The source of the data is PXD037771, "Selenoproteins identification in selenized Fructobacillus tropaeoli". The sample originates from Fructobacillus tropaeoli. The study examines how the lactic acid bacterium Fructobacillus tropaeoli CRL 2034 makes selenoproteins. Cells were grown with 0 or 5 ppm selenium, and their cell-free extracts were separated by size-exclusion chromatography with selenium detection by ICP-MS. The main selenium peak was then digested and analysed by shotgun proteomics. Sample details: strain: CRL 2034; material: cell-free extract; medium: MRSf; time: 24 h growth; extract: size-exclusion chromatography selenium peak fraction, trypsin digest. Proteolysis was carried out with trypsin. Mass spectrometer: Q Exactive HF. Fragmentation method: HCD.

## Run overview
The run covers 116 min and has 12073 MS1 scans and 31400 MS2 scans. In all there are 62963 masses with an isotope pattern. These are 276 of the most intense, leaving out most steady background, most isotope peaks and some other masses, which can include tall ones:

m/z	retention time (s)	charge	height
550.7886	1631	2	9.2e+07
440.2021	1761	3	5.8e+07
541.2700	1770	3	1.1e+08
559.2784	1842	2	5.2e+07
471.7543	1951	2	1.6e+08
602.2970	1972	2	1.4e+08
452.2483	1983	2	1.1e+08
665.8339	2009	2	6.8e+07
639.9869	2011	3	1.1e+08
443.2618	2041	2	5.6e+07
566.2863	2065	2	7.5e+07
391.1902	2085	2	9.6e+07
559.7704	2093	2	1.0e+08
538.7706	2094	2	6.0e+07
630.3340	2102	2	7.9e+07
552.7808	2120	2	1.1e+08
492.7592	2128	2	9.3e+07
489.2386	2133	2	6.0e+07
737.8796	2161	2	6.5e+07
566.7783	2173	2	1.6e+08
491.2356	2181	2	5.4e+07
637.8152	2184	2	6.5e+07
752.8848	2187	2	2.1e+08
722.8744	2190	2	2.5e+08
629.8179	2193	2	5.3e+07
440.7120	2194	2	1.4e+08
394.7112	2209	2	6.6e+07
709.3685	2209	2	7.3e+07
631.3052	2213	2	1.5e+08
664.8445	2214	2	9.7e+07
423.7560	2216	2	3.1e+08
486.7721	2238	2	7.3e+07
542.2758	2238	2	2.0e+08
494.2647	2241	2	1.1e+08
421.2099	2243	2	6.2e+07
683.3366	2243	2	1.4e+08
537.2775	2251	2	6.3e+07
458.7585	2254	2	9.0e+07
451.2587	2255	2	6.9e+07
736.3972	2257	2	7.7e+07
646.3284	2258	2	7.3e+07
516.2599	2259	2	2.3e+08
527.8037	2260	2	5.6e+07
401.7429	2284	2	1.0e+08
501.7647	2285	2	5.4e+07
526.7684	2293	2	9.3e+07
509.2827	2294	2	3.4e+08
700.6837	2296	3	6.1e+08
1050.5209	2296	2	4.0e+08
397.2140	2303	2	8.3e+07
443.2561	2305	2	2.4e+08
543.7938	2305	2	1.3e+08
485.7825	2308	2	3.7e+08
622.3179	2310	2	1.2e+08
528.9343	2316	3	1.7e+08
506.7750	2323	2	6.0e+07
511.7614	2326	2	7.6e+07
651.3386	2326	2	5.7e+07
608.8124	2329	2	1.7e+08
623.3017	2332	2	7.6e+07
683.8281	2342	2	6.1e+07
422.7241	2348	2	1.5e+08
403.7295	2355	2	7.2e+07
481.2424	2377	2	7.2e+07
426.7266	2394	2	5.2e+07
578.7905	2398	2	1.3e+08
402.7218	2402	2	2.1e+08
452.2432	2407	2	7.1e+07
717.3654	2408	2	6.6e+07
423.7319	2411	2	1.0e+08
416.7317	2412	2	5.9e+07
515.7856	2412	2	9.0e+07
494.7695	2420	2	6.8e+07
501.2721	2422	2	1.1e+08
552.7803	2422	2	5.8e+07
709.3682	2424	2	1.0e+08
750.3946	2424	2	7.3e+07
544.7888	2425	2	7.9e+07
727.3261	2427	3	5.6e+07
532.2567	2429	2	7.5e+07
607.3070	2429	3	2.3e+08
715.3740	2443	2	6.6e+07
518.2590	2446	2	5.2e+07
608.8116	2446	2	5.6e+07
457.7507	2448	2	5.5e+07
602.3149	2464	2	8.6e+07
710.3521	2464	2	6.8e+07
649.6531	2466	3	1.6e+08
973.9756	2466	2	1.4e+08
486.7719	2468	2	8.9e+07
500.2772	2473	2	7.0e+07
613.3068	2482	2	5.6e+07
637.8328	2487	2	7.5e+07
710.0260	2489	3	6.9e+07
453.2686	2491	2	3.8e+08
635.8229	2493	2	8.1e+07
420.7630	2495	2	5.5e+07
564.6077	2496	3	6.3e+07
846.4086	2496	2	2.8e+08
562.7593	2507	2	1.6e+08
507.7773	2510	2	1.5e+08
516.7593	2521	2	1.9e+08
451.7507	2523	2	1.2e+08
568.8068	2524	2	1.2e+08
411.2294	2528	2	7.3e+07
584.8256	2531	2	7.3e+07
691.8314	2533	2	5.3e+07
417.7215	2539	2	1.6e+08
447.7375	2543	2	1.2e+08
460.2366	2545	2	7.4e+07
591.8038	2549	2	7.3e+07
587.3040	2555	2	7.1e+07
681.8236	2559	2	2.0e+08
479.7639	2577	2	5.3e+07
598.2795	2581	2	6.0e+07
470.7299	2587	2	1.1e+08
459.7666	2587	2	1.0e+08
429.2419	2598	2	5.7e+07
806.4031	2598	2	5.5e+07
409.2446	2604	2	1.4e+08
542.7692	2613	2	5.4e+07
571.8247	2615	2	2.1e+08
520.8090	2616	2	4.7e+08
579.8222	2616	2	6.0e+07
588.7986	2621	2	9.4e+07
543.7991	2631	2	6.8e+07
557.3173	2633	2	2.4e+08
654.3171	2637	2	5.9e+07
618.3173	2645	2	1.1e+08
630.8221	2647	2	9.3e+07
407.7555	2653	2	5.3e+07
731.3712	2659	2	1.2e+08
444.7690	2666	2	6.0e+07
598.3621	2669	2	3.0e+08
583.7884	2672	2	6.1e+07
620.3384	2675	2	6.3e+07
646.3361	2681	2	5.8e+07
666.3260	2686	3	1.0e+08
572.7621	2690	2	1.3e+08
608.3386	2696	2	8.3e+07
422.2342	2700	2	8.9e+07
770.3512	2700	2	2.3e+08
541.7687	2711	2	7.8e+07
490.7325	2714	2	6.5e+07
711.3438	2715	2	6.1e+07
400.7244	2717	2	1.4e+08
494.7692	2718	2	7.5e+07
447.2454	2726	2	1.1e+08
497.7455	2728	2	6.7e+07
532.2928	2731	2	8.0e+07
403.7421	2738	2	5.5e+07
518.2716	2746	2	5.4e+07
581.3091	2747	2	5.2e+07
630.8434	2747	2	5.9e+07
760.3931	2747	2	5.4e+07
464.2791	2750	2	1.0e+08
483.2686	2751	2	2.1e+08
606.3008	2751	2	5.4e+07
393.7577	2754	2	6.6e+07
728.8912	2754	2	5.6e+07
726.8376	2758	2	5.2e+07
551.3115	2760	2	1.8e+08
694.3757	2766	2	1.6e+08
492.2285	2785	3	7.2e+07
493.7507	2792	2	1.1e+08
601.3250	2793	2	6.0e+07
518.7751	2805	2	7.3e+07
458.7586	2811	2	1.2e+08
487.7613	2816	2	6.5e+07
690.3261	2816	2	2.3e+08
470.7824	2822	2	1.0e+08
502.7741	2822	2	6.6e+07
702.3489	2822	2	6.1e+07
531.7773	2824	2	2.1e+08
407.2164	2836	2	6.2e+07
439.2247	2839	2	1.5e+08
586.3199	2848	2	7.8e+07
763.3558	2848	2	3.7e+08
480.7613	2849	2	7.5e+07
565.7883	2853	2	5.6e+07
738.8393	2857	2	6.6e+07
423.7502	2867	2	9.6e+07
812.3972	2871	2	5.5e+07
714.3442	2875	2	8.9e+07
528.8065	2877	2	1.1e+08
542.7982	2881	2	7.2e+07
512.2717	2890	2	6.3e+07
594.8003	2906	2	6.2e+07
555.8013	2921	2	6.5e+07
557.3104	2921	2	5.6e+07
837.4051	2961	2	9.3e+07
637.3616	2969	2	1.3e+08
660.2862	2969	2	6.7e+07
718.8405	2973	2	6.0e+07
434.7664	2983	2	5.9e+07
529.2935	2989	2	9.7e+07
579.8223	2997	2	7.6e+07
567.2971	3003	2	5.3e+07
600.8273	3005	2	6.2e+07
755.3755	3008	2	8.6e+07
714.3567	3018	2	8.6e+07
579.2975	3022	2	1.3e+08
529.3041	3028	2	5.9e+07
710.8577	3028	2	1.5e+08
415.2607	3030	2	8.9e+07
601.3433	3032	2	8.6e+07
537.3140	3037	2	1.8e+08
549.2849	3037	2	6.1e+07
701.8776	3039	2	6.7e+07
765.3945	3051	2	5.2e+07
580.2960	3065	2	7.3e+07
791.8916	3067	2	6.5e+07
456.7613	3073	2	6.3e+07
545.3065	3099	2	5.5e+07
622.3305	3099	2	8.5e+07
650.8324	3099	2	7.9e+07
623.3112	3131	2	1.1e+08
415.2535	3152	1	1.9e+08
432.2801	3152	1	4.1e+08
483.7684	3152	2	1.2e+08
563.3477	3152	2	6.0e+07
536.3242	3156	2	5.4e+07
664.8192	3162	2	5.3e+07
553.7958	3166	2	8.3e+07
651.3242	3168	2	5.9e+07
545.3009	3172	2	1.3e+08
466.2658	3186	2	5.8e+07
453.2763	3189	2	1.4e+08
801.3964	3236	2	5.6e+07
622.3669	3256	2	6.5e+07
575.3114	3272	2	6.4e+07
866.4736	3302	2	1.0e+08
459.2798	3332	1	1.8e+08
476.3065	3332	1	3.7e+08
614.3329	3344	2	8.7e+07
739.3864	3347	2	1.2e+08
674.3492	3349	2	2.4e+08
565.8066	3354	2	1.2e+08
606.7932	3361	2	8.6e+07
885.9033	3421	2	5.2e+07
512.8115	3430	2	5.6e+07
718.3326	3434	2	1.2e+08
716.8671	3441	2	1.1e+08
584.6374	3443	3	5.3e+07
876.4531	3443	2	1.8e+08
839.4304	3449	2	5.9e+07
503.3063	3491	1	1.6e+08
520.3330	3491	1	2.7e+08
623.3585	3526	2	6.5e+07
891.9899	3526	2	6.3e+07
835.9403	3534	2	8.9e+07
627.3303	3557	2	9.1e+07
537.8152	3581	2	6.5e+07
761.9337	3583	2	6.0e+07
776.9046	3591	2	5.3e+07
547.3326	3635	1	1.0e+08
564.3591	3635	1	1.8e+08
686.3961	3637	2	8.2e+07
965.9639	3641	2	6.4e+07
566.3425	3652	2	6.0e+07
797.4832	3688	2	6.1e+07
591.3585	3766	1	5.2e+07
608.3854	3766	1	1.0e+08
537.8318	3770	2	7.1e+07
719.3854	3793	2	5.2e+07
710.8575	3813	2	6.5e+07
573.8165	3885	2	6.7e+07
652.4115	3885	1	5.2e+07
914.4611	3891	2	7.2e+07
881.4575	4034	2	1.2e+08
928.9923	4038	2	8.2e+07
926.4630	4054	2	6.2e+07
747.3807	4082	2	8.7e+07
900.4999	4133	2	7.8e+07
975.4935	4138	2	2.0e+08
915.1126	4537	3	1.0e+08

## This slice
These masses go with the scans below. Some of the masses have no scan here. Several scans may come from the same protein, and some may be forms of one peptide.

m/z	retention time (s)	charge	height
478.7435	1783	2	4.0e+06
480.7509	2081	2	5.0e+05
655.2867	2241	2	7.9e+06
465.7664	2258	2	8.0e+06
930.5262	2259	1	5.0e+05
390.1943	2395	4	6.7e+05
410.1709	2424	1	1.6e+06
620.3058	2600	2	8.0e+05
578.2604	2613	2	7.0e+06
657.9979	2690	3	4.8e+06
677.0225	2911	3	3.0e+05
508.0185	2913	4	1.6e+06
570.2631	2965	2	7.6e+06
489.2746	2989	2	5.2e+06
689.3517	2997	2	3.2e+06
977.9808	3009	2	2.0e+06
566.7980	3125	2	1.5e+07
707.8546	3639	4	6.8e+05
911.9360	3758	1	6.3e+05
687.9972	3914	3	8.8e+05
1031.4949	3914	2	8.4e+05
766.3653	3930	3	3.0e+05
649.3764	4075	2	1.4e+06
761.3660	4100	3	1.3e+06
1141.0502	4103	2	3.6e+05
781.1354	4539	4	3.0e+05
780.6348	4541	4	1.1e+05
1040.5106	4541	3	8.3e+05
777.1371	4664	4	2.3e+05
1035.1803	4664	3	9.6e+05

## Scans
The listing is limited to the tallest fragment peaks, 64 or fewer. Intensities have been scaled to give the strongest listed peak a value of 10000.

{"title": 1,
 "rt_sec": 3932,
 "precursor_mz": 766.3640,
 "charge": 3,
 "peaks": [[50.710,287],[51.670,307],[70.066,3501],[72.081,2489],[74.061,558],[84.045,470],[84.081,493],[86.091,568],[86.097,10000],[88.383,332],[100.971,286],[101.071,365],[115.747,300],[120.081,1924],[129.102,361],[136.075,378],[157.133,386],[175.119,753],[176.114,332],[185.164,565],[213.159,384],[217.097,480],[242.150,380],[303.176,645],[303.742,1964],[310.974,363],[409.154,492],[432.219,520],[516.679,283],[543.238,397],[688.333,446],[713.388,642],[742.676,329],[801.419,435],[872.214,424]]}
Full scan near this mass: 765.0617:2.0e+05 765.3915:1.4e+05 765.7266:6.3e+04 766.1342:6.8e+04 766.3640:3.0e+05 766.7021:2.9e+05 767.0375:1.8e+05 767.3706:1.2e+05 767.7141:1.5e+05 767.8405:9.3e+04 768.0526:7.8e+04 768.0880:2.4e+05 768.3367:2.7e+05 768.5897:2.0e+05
Peptide: M[Oxidation]NFTDQDPLIFSAIQQEGAR
How sure: 90%
Fragment matches: 70.066 (imm P); 74.061 (imm T); 84.045 (imm E-H2O); 86.097 (imm L/I); 101.071 (imm Q); 120.081 (imm F); 175.119 (y1); 242.150 (IQ internal); 303.176 (y3); 409.154 (b3); 432.219 (y4); 688.333 (y6); 801.419 (y7)

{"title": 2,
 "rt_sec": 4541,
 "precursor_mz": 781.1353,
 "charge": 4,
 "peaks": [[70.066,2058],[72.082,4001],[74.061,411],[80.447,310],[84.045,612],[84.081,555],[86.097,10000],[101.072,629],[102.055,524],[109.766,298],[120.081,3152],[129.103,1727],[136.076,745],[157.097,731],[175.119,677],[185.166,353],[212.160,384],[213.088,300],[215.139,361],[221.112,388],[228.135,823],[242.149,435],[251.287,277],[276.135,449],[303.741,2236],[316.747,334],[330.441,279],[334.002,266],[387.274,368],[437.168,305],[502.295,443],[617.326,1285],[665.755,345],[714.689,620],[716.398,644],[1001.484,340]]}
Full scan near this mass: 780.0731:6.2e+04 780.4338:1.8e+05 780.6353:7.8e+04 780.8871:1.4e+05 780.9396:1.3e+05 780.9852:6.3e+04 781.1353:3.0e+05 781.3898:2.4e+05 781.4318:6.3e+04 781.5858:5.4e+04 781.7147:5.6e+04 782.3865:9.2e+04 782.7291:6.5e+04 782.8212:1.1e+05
Peptide: GVAFGALFPDSPDTM[Oxidation]HQVGEFALVDDLVR with an M+2 precursor
How sure: 90%
Fragment matches: 70.066 (imm P); 72.082 (imm V); 74.061 (imm T); 84.045 (imm E-H2O); 86.097 (imm L/I); 101.072 (imm Q); 102.055 (imm E); 120.081 (imm F); 129.103 (a2); 157.097 (b2); 175.119 (y1); 213.088 (PD internal); 228.135 (b3); 242.149 (GAL internal); 276.135 (AFG internal); 387.274 (y3); 502.295 (y4); 617.326 (y5); 716.398 (y6)

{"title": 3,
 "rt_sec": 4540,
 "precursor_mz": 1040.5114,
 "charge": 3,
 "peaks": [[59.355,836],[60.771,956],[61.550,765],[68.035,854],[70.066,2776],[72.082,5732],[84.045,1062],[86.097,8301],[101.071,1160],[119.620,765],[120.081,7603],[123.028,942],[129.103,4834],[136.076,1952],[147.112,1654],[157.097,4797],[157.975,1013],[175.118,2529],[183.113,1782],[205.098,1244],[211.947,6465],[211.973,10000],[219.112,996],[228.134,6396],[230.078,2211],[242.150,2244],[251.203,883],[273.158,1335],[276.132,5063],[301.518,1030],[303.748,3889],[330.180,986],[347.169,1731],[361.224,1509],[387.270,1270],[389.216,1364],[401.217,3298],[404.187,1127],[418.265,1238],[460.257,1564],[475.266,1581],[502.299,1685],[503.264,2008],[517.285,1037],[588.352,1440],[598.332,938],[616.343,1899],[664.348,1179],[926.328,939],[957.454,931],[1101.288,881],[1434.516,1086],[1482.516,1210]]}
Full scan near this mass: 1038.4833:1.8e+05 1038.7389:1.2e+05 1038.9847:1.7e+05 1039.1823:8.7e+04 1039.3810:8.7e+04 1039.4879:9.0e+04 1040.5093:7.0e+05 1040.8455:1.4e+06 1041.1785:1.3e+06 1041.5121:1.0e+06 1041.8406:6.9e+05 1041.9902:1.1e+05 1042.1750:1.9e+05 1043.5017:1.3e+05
Peptide: GVAFGALFPDSPDTM[Oxidation]HQVGEFALVDDLVR
How sure: 90%
Fragment matches: 70.066 (imm P); 72.082 (imm V); 84.045 (imm E-H2O); 86.097 (imm L/I); 101.071 (imm Q); 120.081 (imm F); 129.103 (a2); 157.097 (b2); 175.118 (y1); 205.098 (FG internal); 219.112 (AF internal); 228.134 (b3); 242.150 (GAL internal); 276.132 (AFG internal); 347.169 (AFGA internal); 387.270 (y3); 389.216 (FGAL internal); 475.266 (a6); 502.299 (y4); 503.264 (b6); 588.352 (a7); 598.332 (b7-H2O); 616.343 (b7)

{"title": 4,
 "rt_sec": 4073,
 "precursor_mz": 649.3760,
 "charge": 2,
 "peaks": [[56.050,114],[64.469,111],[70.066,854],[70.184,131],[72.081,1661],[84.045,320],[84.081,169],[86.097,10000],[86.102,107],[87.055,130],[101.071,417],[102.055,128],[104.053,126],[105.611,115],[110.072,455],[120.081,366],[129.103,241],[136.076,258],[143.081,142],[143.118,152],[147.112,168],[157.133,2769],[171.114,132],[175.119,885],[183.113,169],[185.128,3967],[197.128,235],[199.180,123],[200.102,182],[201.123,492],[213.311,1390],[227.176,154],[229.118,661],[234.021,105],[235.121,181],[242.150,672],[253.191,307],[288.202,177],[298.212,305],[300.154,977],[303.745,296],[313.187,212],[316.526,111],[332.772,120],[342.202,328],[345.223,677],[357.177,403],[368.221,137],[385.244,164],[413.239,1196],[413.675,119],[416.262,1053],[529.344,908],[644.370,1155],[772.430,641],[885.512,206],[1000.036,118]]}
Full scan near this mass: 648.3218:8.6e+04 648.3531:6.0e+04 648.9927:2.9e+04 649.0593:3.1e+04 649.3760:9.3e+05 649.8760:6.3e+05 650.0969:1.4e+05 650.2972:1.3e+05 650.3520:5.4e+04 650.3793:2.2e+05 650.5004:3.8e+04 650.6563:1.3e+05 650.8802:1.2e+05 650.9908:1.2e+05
Peptide: LALDLQDIAGLR
How sure: 99%
Fragment matches: 84.045 (imm Q-NH3); 86.097 (imm L/I); 101.071 (imm Q); 143.118 (GL-CO internal); 157.133 (a2); 171.114 (GL internal); 175.119 (y1); 185.128 (b2); 201.123 (LD-CO internal); 229.118 (LD internal); 242.150 (LQ internal); 288.202 (y2); 298.212 (b3); 300.154 (ALD internal); 342.202 (LDL internal); 345.223 (y3); 357.177 (DLQ internal); 385.244 (a4); 413.239 (b4); 416.262 (y4); 529.344 (y5); 644.370 (y6); 772.430 (y7); 885.512 (y8)

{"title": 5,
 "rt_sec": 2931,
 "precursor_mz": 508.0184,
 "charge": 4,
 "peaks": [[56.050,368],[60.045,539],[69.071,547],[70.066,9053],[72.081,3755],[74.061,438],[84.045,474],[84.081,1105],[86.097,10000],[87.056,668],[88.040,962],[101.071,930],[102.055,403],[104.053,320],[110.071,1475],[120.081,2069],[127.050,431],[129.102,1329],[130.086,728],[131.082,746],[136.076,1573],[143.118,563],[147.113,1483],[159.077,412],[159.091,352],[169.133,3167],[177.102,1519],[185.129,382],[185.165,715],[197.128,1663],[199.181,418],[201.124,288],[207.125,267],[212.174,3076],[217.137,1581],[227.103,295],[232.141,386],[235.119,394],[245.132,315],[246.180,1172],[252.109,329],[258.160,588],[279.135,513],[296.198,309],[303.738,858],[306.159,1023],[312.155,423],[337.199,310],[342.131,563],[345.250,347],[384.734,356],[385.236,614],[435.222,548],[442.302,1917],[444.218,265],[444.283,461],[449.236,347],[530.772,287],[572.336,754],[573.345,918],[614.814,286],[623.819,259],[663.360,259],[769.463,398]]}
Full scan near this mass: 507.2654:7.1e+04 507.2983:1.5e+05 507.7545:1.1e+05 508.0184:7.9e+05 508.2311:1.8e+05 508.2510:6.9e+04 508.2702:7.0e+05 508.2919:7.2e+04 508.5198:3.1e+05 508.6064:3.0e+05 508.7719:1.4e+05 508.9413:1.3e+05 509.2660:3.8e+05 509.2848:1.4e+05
Peptide: IGGHAQVPHYVSPEDPVVK
How sure: 90%
Fragment matches: 60.045 (imm S); 70.066 (imm P); 72.081 (imm V); 74.061 (y1++); 84.045 (imm E-H2O); 84.081 (imm K-NH3); 86.097 (imm L/I); 88.040 (imm D); 101.071 (imm Q); 102.055 (imm E); 110.071 (imm H); 129.102 (y1-H2O); 130.086 (y1-NH3); 136.076 (imm Y); 143.118 (a2); 147.113 (y1); 169.133 (VP-CO internal); 197.128 (VP internal); 207.125 (PH-CO internal); 227.103 (PE internal); 235.119 (PH internal); 246.180 (y2); 252.109 (GGH internal); 296.198 (PVV internal); 312.155 (DPV internal); 342.131 (PED internal); 345.250 (y3); 442.302 (y4); 449.236 (b9++); 530.772 (b10++); 614.814 (b12-H2O++); 623.819 (b12++); 663.360 (b7)

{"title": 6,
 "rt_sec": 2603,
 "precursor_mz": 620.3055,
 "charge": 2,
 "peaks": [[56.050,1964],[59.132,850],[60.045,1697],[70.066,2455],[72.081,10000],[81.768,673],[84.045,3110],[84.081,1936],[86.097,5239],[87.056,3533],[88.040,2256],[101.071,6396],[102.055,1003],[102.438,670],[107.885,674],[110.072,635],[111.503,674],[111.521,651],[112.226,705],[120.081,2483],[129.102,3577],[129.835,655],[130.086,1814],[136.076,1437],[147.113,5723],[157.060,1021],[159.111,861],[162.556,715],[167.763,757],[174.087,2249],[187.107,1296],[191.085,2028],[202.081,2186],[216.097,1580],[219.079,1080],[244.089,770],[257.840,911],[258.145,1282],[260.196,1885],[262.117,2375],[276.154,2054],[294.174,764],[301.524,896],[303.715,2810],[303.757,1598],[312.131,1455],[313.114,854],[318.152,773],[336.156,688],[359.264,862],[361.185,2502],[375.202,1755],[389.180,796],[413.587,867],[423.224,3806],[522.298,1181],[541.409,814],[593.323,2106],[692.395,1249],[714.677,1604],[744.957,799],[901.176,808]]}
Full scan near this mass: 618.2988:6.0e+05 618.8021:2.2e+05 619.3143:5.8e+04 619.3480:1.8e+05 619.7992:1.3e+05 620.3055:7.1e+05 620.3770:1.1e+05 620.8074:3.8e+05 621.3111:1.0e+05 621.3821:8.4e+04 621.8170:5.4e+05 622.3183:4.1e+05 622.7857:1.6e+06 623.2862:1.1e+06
Peptide: NSQAM[Oxidation]VAVFEK
How sure: 99%
Fragment matches: 60.045 (imm S); 72.081 (imm V); 84.045 (imm E-H2O); 84.081 (imm K-NH3); 87.056 (a1); 101.071 (imm Q); 102.055 (imm E); 120.081 (imm F); 129.102 (y1-H2O); 130.086 (y1-NH3); 147.113 (y1); 174.087 (a2); 202.081 (b2); 258.145 (y2-H2O); 276.154 (y2); 312.131 (b3-H2O); 313.114 (b3-NH3); 423.224 (y3); 522.298 (y4); 593.323 (y5); 692.395 (y6)

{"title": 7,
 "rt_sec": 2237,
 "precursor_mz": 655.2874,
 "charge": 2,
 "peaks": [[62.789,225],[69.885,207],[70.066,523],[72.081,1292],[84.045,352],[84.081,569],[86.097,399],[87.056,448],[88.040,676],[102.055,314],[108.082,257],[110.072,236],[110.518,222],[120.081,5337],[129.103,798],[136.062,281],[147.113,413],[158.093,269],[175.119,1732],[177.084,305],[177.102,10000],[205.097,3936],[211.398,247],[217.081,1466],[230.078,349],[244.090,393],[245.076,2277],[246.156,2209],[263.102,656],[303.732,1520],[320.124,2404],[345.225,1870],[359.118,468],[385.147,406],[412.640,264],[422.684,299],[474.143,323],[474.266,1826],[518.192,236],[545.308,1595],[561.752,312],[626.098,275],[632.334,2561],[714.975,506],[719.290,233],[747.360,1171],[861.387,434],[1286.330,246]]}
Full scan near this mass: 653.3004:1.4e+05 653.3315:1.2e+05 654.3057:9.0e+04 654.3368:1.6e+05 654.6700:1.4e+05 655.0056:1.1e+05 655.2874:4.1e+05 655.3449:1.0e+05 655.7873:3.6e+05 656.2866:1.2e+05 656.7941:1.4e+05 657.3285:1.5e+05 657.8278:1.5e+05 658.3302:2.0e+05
Peptide: GFDENDSAEVAR
How sure: 99%
Fragment matches: 72.081 (imm V); 84.045 (imm E-H2O); 87.056 (imm N); 88.040 (imm D); 102.055 (imm E); 120.081 (imm F); 158.093 (y1-NH3); 175.119 (y1); 177.102 (a2); 205.097 (b2); 217.081 (DE-CO internal); 230.078 (ND internal); 245.076 (DE internal); 246.156 (y2); 263.102 (FD internal); 320.124 (b3); 345.225 (y3); 359.118 (DEN internal); 474.143 (DEND internal); 474.266 (y4); 545.308 (y5); 632.334 (y6); 747.360 (y7)

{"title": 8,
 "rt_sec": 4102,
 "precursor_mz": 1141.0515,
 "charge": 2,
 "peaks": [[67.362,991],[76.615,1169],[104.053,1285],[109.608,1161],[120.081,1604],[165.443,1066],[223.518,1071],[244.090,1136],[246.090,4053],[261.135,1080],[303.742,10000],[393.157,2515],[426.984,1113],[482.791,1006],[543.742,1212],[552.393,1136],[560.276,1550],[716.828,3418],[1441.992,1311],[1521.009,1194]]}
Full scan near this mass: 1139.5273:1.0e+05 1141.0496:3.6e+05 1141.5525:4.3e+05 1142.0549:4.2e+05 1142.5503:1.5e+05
Peptide: MNFTDQDPLIFSAIQQEGAR
How sure: 60%
Fragment matches: 104.053 (imm M); 120.081 (imm F); 246.090 (b2); 393.157 (b3); 560.276 (y5)

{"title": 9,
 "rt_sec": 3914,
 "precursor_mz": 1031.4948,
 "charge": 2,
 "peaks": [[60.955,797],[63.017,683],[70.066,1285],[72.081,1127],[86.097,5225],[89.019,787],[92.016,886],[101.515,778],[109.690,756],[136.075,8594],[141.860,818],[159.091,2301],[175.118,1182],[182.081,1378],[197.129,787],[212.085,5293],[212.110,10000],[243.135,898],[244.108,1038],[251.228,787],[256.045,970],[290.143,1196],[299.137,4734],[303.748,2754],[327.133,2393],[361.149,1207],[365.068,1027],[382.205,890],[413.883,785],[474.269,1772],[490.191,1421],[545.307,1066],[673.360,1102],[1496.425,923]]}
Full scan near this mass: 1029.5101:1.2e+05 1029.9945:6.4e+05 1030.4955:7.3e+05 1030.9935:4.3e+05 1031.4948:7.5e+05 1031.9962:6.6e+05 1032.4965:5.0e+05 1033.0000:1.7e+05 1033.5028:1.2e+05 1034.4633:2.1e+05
Peptide: YYGGTEYVDIVEQAAIDR
How sure: 90%
Fragment matches: 72.081 (imm V); 86.097 (imm L/I); 136.075 (imm Y); 175.118 (y1); 290.143 (y2); 299.137 (a2); 327.133 (b2); 474.269 (y4); 545.307 (y5); 673.360 (y6)

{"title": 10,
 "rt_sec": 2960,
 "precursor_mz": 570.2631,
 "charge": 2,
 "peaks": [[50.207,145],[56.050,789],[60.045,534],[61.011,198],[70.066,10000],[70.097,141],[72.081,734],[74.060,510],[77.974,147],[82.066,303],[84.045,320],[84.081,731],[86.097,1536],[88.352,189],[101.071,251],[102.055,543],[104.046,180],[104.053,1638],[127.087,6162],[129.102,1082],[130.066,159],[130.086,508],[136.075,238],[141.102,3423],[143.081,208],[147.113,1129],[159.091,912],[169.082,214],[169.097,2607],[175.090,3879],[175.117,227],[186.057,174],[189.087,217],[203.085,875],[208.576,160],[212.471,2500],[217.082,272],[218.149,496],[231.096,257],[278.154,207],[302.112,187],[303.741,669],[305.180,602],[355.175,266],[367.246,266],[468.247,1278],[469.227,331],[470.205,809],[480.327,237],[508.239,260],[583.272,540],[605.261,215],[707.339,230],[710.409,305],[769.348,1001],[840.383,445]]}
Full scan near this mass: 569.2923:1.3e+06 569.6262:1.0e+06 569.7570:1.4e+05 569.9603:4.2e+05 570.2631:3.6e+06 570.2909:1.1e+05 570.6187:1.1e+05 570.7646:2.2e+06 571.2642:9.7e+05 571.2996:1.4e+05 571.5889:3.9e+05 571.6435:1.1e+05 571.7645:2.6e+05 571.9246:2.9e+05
Peptide: AMPAWDYSAK
How sure: 99%
Fragment matches: 60.045 (imm S); 70.066 (imm P); 84.081 (imm K-NH3); 104.053 (imm M); 129.102 (y1-H2O); 130.086 (y1-NH3); 136.075 (imm Y); 141.102 (PA-CO internal); 147.113 (y1); 159.091 (imm W); 169.097 (PA internal); 175.090 (a2); 203.085 (b2); 218.149 (y2); 302.112 (WD internal); 305.180 (y3); 355.175 (PAW internal); 468.247 (y4); 469.227 (y8++); 470.205 (PAWD internal); 583.272 (y5); 769.348 (y6); 840.383 (y7)

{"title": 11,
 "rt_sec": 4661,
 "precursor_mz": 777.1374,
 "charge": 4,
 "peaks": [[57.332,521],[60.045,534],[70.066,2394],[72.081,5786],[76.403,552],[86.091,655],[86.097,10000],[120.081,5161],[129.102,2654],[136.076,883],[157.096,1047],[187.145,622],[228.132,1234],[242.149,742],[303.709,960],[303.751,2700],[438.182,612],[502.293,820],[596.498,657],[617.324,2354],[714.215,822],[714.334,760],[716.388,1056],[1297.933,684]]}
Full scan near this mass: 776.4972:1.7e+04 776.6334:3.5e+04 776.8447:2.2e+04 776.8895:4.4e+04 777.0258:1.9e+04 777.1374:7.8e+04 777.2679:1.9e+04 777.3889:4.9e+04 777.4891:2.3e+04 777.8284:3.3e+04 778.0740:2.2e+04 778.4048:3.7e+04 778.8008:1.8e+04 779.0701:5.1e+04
Peptide: GVAFGALFPDSPDTMHQVGEFALVDDLVR with an M+2 precursor
How sure: 60%
Fragment matches: 60.045 (imm S); 70.066 (imm P); 72.081 (imm V); 86.097 (imm L/I); 120.081 (imm F); 129.102 (a2); 157.096 (b2); 228.132 (b3); 242.149 (GAL internal); 502.293 (y4); 617.324 (y5); 716.388 (y6)

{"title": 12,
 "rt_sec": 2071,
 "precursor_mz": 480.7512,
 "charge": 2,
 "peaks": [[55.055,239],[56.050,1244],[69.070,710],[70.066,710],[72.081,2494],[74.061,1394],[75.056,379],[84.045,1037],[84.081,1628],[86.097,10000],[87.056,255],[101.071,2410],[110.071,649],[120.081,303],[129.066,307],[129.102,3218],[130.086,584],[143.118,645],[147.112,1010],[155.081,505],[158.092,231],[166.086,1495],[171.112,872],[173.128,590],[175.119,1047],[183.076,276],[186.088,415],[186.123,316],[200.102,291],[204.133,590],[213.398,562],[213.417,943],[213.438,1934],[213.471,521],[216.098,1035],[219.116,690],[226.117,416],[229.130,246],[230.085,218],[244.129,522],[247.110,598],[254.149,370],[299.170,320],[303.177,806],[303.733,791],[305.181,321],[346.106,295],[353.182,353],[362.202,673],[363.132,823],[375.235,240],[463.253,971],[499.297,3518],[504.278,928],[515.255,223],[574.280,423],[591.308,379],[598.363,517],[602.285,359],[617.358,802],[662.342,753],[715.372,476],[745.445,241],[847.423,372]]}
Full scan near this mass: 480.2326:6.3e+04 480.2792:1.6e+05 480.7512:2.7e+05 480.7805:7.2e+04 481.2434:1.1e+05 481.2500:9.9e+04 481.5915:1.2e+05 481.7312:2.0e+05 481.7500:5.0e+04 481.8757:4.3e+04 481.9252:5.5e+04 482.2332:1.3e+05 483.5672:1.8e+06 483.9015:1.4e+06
Peptide: TNM[Oxidation]VPGVAR
How sure: 98%
Fragment matches: 70.066 (imm P); 72.081 (imm V); 74.061 (a1); 87.056 (imm N); 158.092 (y1-NH3); 175.119 (y1); 216.098 (b2); 229.130 (y2-NH3); 254.149 (VPG internal); 346.106 (b3-NH3); 363.132 (b3); 499.297 (y5); 598.363 (y6)

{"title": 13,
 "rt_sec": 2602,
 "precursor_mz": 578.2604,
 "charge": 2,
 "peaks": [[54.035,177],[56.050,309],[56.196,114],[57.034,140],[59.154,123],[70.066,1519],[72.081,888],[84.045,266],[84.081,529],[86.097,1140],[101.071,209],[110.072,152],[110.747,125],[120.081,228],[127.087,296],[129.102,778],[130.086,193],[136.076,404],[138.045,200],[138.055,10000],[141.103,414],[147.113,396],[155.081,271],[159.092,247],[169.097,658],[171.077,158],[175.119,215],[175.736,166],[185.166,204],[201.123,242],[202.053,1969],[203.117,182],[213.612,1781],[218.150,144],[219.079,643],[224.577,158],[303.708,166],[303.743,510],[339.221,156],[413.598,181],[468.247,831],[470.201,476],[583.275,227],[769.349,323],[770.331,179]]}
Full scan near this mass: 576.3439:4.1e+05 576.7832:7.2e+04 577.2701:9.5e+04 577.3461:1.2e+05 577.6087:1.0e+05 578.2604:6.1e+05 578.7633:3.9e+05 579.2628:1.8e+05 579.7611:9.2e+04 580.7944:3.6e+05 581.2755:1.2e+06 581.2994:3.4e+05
Compared with scan 10, this peptide measures about 15.99 Da heavier. Recurring here: that scan's y1, y2, y4, y5 and y6. Shifted by that mass: that scan's b2 to 219.079.
Peptide: AM[Oxidation]PAWDYSAK
How sure: 99%
Fragment matches: 70.066 (imm P); 84.081 (imm K-NH3); 129.102 (y1-H2O); 130.086 (y1-NH3); 136.076 (imm Y); 147.113 (y1); 155.081 (b2-CH4SO); 159.092 (imm W); 201.123 (y2-NH3); 218.150 (y2); 219.079 (b2); 468.247 (y4); 583.275 (y5); 769.349 (y6)

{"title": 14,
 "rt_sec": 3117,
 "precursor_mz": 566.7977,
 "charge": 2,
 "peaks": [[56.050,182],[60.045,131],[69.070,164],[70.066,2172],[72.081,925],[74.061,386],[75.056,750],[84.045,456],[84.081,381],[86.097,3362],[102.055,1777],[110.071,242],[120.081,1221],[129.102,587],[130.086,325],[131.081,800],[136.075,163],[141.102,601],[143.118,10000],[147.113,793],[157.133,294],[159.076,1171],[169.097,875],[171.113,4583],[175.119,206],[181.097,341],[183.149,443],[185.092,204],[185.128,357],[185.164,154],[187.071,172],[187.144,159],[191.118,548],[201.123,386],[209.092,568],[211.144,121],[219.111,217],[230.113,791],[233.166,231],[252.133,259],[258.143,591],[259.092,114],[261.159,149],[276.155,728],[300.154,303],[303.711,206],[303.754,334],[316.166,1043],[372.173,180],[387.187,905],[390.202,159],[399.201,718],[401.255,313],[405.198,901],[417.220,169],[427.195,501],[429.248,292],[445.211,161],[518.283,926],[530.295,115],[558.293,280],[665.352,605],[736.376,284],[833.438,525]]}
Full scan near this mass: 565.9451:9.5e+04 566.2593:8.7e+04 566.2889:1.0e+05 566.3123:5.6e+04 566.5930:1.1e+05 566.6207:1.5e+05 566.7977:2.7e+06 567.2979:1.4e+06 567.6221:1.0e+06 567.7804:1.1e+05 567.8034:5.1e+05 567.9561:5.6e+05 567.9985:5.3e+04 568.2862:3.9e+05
Peptide: GIEPAFIEEK
How sure: 99%
Fragment matches: 70.066 (imm P); 84.045 (imm E-H2O); 84.081 (imm K-NH3); 86.097 (imm L/I); 102.055 (imm E); 120.081 (imm F); 129.102 (y1-H2O); 130.086 (y1-NH3); 141.102 (PA-CO internal); 143.118 (a2); 147.113 (y1); 169.097 (PA internal); 171.113 (b2); 191.118 (AF-CO internal); 219.111 (AF internal); 233.166 (FI-CO internal); 258.143 (y2-H2O); 259.092 (EE internal); 261.159 (FI internal); 276.155 (y2); 300.154 (b3); 316.166 (PAF internal); 372.173 (IEE internal); 387.187 (y3-H2O); 390.202 (FIE internal); 405.198 (y3); 417.220 (y7++); 429.248 (PAFI internal); 445.211 (EPAF internal); 518.283 (y4); 558.293 (PAFIE internal); 665.352 (y5); 736.376 (y6); 833.438 (y7)

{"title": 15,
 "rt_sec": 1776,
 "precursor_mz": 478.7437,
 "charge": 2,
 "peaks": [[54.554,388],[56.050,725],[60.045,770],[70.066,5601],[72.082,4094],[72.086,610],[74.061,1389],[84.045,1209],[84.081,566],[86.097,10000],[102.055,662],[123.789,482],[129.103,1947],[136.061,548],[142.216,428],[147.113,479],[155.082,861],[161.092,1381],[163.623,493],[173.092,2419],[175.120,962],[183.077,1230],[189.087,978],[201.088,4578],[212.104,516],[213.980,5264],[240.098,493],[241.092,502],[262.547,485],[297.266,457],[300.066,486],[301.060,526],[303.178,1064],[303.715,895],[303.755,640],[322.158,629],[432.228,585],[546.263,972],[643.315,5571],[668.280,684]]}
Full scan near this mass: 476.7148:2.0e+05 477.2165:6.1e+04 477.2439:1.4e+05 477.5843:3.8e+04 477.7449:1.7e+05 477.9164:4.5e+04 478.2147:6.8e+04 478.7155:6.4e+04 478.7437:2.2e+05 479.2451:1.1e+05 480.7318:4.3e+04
Peptide: EALPNEQR
How sure: 99%
Fragment matches: 70.066 (imm P); 84.045 (imm E-H2O); 86.097 (imm L/I); 102.055 (a1); 173.092 (a2); 175.120 (y1); 183.077 (b2-H2O); 201.088 (b2); 212.104 (PN internal); 303.178 (y2); 322.158 (y5++); 432.228 (y3); 546.263 (y4); 643.315 (y5)

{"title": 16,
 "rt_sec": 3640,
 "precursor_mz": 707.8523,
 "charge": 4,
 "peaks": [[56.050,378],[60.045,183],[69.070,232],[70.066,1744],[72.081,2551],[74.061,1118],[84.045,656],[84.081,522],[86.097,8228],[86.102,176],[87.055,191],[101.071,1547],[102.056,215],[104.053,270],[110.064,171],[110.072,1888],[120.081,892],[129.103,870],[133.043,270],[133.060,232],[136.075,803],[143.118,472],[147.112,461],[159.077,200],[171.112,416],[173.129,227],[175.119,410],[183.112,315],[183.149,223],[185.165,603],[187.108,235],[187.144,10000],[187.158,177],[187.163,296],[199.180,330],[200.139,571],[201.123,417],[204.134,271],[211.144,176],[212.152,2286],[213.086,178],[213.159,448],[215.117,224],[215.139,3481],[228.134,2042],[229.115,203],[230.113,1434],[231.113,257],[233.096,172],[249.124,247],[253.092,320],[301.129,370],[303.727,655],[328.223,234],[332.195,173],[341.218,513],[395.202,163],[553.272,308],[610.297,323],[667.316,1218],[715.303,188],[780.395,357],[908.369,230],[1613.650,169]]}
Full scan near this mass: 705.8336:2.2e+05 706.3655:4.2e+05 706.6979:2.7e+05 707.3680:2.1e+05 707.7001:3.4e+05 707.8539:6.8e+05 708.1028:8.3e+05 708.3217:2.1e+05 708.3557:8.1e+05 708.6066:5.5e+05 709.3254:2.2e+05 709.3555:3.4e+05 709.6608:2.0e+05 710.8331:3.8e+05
Peptide: TLLNIYHDQTGLEAHDQVIGGGTYGR
How sure: 90%
Fragment matches: 72.081 (imm V); 74.061 (a1); 84.045 (imm E-H2O); 86.097 (imm L/I); 87.055 (imm N); 101.071 (imm Q); 102.056 (imm E); 110.072 (imm H); 136.075 (imm Y); 143.118 (GL-CO internal); 159.077 (TG internal); 171.112 (GL internal); 175.119 (y1); 185.165 (VI-CO internal); 187.144 (a2); 200.139 (LN-CO internal); 213.159 (VI internal); 215.139 (b2); 228.134 (LN internal); 230.113 (QT internal); 253.092 (HD internal); 301.129 (YH internal); 328.223 (b3); 341.218 (LLN internal); 395.202 (y3); 553.272 (y5); 610.297 (y6); 667.316 (y7); 780.395 (y8)

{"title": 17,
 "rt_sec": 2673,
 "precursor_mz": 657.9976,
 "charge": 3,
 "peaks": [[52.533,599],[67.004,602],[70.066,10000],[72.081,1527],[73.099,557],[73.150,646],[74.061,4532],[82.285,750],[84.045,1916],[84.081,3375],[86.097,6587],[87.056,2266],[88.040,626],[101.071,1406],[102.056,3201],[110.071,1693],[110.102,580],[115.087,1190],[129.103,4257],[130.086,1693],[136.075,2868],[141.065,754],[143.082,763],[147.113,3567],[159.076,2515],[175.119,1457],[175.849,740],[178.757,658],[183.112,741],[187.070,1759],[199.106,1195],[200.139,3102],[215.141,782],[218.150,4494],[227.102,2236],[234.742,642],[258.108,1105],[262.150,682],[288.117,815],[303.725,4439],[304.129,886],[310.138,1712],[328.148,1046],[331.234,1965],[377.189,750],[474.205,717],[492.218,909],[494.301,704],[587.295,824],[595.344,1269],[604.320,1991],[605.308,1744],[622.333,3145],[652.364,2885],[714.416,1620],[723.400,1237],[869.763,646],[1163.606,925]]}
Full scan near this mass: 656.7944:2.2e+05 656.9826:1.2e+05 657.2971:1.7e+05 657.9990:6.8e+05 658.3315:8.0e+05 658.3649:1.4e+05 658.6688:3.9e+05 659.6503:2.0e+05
Peptide: QVHGSLPETGENAGTYLAK
How sure: 90%
Fragment matches: 70.066 (imm P); 72.081 (imm V); 74.061 (y1++); 84.045 (imm E-H2O); 84.081 (imm K-NH3); 86.097 (imm L/I); 87.056 (imm N); 101.071 (a1); 102.056 (imm E); 110.071 (imm H); 129.103 (y1-H2O); 130.086 (y1-NH3); 136.075 (imm Y); 141.065 (TG-H2O internal); 147.113 (y1); 159.076 (TG internal); 187.070 (GE internal); 199.106 (PE-CO internal); 200.139 (a2); 218.150 (y2); 227.102 (PE internal); 288.117 (ETG internal); 310.138 (PET-H2O internal); 328.148 (PET internal); 331.234 (y3); 492.218 (b5-NH3); 494.301 (y4); 595.344 (y5); 604.320 (b6-H2O); 605.308 (b6-NH3); 622.333 (b6); 652.364 (y6); 723.400 (y7)

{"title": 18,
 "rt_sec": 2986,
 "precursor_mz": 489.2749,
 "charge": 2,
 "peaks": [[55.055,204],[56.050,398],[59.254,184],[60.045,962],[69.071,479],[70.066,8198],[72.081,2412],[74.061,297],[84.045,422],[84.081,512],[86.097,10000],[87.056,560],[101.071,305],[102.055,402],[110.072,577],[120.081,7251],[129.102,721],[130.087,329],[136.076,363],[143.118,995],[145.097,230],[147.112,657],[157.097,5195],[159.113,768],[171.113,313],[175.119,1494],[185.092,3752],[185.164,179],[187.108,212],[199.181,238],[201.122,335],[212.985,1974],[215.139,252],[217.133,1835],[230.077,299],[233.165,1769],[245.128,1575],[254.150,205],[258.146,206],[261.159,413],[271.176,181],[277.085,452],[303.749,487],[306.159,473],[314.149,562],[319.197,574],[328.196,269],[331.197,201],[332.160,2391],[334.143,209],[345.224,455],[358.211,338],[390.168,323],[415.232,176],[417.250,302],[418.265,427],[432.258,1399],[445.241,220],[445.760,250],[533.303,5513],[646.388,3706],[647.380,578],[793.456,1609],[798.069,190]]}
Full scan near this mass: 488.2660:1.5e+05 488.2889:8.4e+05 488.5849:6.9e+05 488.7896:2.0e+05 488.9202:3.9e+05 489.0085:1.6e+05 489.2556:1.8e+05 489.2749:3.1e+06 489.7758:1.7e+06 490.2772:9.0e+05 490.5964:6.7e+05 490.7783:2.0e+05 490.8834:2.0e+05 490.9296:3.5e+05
Peptide: SPFITSGIR
How sure: 99%
Fragment matches: 60.045 (a1); 70.066 (imm P); 74.061 (imm T); 86.097 (imm L/I); 120.081 (imm F); 143.118 (GI-CO internal); 157.097 (a2); 171.113 (GI internal); 175.119 (y1); 185.092 (b2); 215.139 (IT internal); 217.133 (PF-CO internal); 233.165 (FI-CO internal); 245.128 (PF internal); 258.146 (SGI internal); 261.159 (FI internal); 271.176 (y2-NH3); 314.149 (b3-H2O); 328.196 (y3-NH3); 332.160 (b3); 345.224 (y3); 358.211 (PFI internal); 415.232 (y4-NH3); 417.250 (a4); 432.258 (y4); 445.241 (b4); 445.760 (y8++); 533.303 (y5); 646.388 (y6); 793.456 (y7)

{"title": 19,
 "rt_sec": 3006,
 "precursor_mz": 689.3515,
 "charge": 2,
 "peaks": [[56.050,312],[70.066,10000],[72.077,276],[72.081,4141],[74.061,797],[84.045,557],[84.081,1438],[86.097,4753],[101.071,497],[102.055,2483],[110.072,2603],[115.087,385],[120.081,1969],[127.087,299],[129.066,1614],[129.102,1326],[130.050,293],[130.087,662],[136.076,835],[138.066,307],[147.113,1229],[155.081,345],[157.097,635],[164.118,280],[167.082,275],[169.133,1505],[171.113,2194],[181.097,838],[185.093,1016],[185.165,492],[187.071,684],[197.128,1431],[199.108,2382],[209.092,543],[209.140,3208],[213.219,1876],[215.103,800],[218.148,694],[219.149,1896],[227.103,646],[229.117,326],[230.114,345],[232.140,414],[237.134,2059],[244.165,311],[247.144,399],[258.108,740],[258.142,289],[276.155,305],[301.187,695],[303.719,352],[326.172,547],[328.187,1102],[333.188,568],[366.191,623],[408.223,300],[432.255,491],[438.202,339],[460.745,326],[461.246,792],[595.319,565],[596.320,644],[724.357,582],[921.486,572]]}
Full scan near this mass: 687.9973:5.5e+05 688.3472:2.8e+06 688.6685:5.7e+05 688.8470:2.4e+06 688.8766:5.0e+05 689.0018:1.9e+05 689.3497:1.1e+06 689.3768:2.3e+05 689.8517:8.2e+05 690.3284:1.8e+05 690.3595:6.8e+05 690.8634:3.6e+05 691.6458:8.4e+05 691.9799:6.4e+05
Peptide: AGEPTPVEYVTGR with an M+2 precursor
How sure: 90%
Fragment matches: 70.066 (imm P); 72.081 (imm V); 74.061 (imm T); 84.045 (imm E-H2O); 101.071 (a2); 102.055 (imm E); 129.066 (b2); 136.076 (imm Y); 230.114 (a3); 232.140 (y2); 258.108 (b3); 326.172 (PVE internal); 333.188 (y3); 432.255 (y4); 438.202 (b5-H2O); 460.745 (y8++); 461.246 (y8++ iso1); 595.319 (y5); 596.320 (y5 iso1); 724.357 (y6)

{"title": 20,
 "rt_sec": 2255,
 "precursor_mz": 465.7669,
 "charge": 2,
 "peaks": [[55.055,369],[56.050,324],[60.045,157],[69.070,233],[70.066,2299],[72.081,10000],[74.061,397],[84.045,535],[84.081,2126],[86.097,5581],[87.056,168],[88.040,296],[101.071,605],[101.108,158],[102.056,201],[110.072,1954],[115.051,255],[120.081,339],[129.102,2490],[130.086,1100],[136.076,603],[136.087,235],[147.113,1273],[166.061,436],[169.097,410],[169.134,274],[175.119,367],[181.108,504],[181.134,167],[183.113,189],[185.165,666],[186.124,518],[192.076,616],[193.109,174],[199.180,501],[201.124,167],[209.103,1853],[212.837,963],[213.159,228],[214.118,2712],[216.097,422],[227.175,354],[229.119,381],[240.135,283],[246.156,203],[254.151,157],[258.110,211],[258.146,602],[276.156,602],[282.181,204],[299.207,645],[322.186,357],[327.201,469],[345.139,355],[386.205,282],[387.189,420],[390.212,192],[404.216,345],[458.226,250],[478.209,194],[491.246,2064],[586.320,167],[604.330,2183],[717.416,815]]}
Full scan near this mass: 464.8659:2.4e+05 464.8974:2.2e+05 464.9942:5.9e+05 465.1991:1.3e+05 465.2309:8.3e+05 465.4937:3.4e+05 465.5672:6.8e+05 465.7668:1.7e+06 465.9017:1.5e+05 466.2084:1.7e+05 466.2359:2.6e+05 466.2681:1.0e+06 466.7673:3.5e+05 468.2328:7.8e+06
Peptide: GGVILSQEK
How sure: 99%
Fragment matches: 60.045 (imm S); 72.081 (imm V); 84.045 (imm E-H2O); 84.081 (imm K-NH3); 86.097 (imm L/I); 87.056 (a2); 101.071 (imm Q); 101.108 (imm K); 102.056 (imm E); 115.051 (b2); 129.102 (y1-H2O); 130.086 (y1-NH3); 147.113 (y1); 183.113 (LS-H2O internal); 185.165 (VI-CO internal); 186.124 (a3); 199.180 (IL-CO internal); 201.124 (LS internal); 213.159 (VI internal); 214.118 (b3); 216.097 (SQ internal); 227.175 (IL internal); 258.110 (QE internal); 258.146 (y2-H2O); 276.156 (y2); 299.207 (a4); 327.201 (b4); 345.139 (SQE internal); 386.205 (y3-H2O); 387.189 (y3-NH3); 404.216 (y3); 458.226 (LSQE internal); 491.246 (y4); 586.320 (y5-H2O); 604.330 (y5); 717.416 (y6)

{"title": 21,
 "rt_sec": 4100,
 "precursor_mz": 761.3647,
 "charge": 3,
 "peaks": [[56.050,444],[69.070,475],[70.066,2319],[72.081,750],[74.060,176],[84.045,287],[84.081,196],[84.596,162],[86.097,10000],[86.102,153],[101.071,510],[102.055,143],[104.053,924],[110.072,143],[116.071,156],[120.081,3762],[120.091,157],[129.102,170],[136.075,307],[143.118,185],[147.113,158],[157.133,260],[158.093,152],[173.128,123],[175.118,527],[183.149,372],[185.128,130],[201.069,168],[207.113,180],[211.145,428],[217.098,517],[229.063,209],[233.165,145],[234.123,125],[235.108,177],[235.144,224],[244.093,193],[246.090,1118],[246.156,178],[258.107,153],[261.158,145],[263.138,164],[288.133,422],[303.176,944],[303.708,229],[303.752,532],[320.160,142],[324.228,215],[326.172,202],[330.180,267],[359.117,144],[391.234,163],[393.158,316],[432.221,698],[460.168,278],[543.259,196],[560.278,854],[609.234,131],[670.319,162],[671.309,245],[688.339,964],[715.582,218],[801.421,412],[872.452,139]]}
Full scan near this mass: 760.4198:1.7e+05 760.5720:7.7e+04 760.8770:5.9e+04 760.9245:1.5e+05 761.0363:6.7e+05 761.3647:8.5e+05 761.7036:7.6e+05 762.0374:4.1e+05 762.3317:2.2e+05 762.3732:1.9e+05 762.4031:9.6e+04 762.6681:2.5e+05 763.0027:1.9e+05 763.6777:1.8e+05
Relative to scan 1, this peptide measures about 15.00 Da lighter. Shared peaks include that scan's y1, y3, y4, y6 and y7.
Peptide: MNFTDQ[Deamidated]DPLIFSAIQQEGAR
How sure: 75%
Other contenders: MNFTDQDPLIFSAIQQEGAR with an M+1 precursor 10%
Deamidation and a 13C precursor both add about 1 Da.
Fragment matches (best match): 70.066 (imm P); 74.060 (imm T); 84.045 (imm E-H2O); 86.097 (imm L/I); 101.071 (imm Q); 102.055 (imm E); 104.053 (imm M); 120.081 (imm F); 157.133 (AI-CO internal); 158.093 (y1-NH3); 175.118 (y1); 183.149 (PL-CO internal); 185.128 (AI internal); 207.113 (FS-CO internal); 211.145 (PL internal); 217.098 (FS-H2O internal); 229.063 (b2-NH3); 233.165 (IF-CO internal); 235.108 (FS internal); 246.090 (b2); 246.156 (y2); 258.107 (QE internal); 261.158 (IF internal); 303.176 (y3); 324.228 (PLI internal); 326.172 (DPL internal); 393.158 (b3); 432.221 (y4); 543.259 (y5-NH3); 560.278 (y5); 609.234 (b5); 670.319 (y6-H2O); 671.309 (y6-NH3); 688.339 (y6); 801.421 (y7); 872.452 (y8)

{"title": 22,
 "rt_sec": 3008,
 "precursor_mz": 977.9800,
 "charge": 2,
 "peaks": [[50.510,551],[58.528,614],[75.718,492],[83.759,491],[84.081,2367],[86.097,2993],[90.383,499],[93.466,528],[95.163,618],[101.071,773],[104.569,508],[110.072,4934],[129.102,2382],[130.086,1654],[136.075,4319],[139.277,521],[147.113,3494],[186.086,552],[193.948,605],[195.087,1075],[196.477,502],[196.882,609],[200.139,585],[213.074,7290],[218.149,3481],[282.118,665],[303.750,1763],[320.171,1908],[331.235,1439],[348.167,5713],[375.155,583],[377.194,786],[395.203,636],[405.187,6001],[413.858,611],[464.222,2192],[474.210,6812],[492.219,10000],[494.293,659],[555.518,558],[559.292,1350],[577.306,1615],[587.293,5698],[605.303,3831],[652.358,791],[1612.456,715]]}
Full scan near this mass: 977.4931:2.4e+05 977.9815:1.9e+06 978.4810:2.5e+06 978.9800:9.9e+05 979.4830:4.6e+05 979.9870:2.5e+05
Relative to scan 17, this peptide measures about 17.03 Da lighter. Shared peaks include that scan's y1, y2, y3, y4 and y6. Shifted by that mass: that scan's b6 to 605.303.
Peptide: [Gln->pyro-Glu]-QVHGSLPETGENAGTYLAK
How sure: 99%
Fragment matches: 84.081 (imm K-NH3); 86.097 (imm L/I); 101.071 (imm Q); 110.072 (imm H); 129.102 (y1-H2O); 130.086 (y1-NH3); 136.075 (imm Y); 147.113 (y1); 186.086 (NA internal); 195.087 (HG internal); 200.139 (y2-H2O); 218.149 (y2); 282.118 (HGS internal); 320.171 (a3); 331.235 (y3); 348.167 (b3); 377.194 (a4); 395.203 (HGSL internal); 405.187 (b4); 464.222 (a5); 474.210 (b5-H2O); 492.219 (b5); 494.293 (y4); 577.306 (a6); 587.293 (b6-H2O); 605.303 (b6); 652.358 (y6)

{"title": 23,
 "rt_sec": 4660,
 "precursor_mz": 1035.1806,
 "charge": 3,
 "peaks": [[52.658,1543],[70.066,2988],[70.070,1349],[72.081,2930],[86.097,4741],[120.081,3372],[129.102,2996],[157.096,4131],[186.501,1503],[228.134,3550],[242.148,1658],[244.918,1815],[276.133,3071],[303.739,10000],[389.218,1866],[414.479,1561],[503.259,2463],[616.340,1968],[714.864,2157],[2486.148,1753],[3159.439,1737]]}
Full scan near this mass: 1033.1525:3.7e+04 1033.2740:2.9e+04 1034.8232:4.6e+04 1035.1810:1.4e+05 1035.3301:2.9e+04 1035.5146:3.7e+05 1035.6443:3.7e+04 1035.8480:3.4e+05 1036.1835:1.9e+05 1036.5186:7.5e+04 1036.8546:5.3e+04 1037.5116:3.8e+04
Against scan 3, this peptide measures about 15.99 Da lighter. Shared peaks include that scan's b2, b3, b6 and b7.
Peptide: GVAFGALFPDSPDTMHQVGEFALVDDLVR
How sure: 60%
Fragment matches: 70.066 (imm P); 72.081 (imm V); 86.097 (imm L/I); 120.081 (imm F); 129.102 (a2); 157.096 (b2); 228.134 (b3); 242.148 (GAL internal); 276.133 (AFG internal); 389.218 (FGAL internal); 503.259 (b6); 616.340 (b7)

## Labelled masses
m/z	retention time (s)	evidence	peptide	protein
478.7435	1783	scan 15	EALPNEQR	glyA
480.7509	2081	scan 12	TNM[Oxidation]VPGVAR	Acetylornithine deacetylase/Succinyl-diaminopimelate desuccinylase or related deacylase (ArgE) (A0A3F3H6M6)
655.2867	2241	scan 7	GFDENDSAEVAR	glyA
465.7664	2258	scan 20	GGVILSQEK	glyA
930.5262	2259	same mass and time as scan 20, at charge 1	GGVILSQEK	glyA
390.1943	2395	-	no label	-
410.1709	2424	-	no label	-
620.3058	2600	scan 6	NSQAM[Oxidation]VAVFEK	glyA
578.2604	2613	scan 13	AM[Oxidation]PAWDYSAK	Acetylornithine deacetylase/Succinyl-diaminopimelate desuccinylase or related deacylase (ArgE) (A0A3F3H6M6)
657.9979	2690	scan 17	QVHGSLPETGENAGTYLAK	Acetylornithine deacetylase/Succinyl-diaminopimelate desuccinylase or related deacylase (ArgE) (A0A3F3H6M6)
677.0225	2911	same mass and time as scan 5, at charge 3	IGGHAQVPHYVSPEDPVVK	Acetylornithine deacetylase/Succinyl-diaminopimelate desuccinylase or related deacylase (ArgE) (A0A3F3H6M6)
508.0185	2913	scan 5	IGGHAQVPHYVSPEDPVVK	Acetylornithine deacetylase/Succinyl-diaminopimelate desuccinylase or related deacylase (ArgE) (A0A3F3H6M6)
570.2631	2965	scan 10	AMPAWDYSAK	Acetylornithine deacetylase/Succinyl-diaminopimelate desuccinylase or related deacylase (ArgE) (A0A3F3H6M6)
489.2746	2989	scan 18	SPFITSGIR	glyA
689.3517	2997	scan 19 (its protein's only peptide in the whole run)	AGEPTPVEYVTGR with an M+2 precursor	PpGpp synthetase catalytic domain (RelA/SpoT-type nucleotidyltranferase) (YjbM) (A0A3F3GYI2) (rests on one peptide)
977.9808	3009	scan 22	[Gln->pyro-Glu]-QVHGSLPETGENAGTYLAK	Acetylornithine deacetylase/Succinyl-diaminopimelate desuccinylase or related deacylase (ArgE) (A0A3F3H6M6)
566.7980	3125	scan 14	GIEPAFIEEK	Acetylornithine deacetylase/Succinyl-diaminopimelate desuccinylase or related deacylase (ArgE) (A0A3F3H6M6)
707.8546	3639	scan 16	TLLNIYHDQTGLEAHDQVIGGGTYGR	Acetylornithine deacetylase/Succinyl-diaminopimelate desuccinylase or related deacylase (ArgE) (A0A3F3H6M6)
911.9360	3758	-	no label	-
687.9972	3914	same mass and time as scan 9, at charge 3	YYGGTEYVDIVEQAAIDR	glyA
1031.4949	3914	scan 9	YYGGTEYVDIVEQAAIDR	glyA
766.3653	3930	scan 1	M[Oxidation]NFTDQDPLIFSAIQQEGAR	glyA
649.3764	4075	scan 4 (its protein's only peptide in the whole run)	LALDLQDIAGLR	PpGpp synthetase catalytic domain (RelA/SpoT-type nucleotidyltranferase) (YjbM) (A0A3F3GYI2) (rests on one peptide)
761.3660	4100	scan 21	MNFTDQ[Deamidated]DPLIFSAIQQEGAR (uncertain)	glyA
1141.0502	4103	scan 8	MNFTDQDPLIFSAIQQEGAR (uncertain)	glyA, if the peptide is right
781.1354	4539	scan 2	GVAFGALFPDSPDTM[Oxidation]HQVGEFALVDDLVR with an M+2 precursor	Acetylornithine deacetylase/Succinyl-diaminopimelate desuccinylase or related deacylase (ArgE) (A0A3F3H6M6)
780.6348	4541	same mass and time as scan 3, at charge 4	GVAFGALFPDSPDTM[Oxidation]HQVGEFALVDDLVR	Acetylornithine deacetylase/Succinyl-diaminopimelate desuccinylase or related deacylase (ArgE) (A0A3F3H6M6)
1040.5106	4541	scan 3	GVAFGALFPDSPDTM[Oxidation]HQVGEFALVDDLVR	Acetylornithine deacetylase/Succinyl-diaminopimelate desuccinylase or related deacylase (ArgE) (A0A3F3H6M6)
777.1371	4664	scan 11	GVAFGALFPDSPDTMHQVGEFALVDDLVR with an M+2 precursor (uncertain)	Acetylornithine deacetylase/Succinyl-diaminopimelate desuccinylase or related deacylase (ArgE) (A0A3F3H6M6), if the peptide is right
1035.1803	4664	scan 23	GVAFGALFPDSPDTMHQVGEFALVDDLVR (uncertain)	Acetylornithine deacetylase/Succinyl-diaminopimelate desuccinylase or related deacylase (ArgE) (A0A3F3H6M6), if the peptide is right

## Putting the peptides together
- Scans 1, 6, 7, 9, 15, 18, 20 and 21: 7 peptides of Serine hydroxymethyltransferase (glyA, A0A3F3H747). These scans cover residues 1-20, 59-76, 232-240, 287-297, 341-357 and 367-378 of its 410 residues. Scan 8 may belong here too.
- Scans 2, 3, 5, 10, 12, 13, 14, 16, 17 and 22: 7 peptides of Acetylornithine deacetylase/Succinyl-diaminopimelate desuccinylase or related deacylase (ArgE) (FTRO_0013150, A0A3F3H6M6). These scans cover residues 215-223, 267-285, 354-363, 367-421 and 426-454 of its 471 residues. Scans 11 and 23 may belong here too.
- Scans 4 and 19: 2 peptides of PpGpp synthetase catalytic domain (RelA/SpoT-type nucleotidyltranferase) (YjbM) (FTRO_0030250, A0A3F3GYI2). These scans cover residues 31-43 and 64-75 of its 191 residues.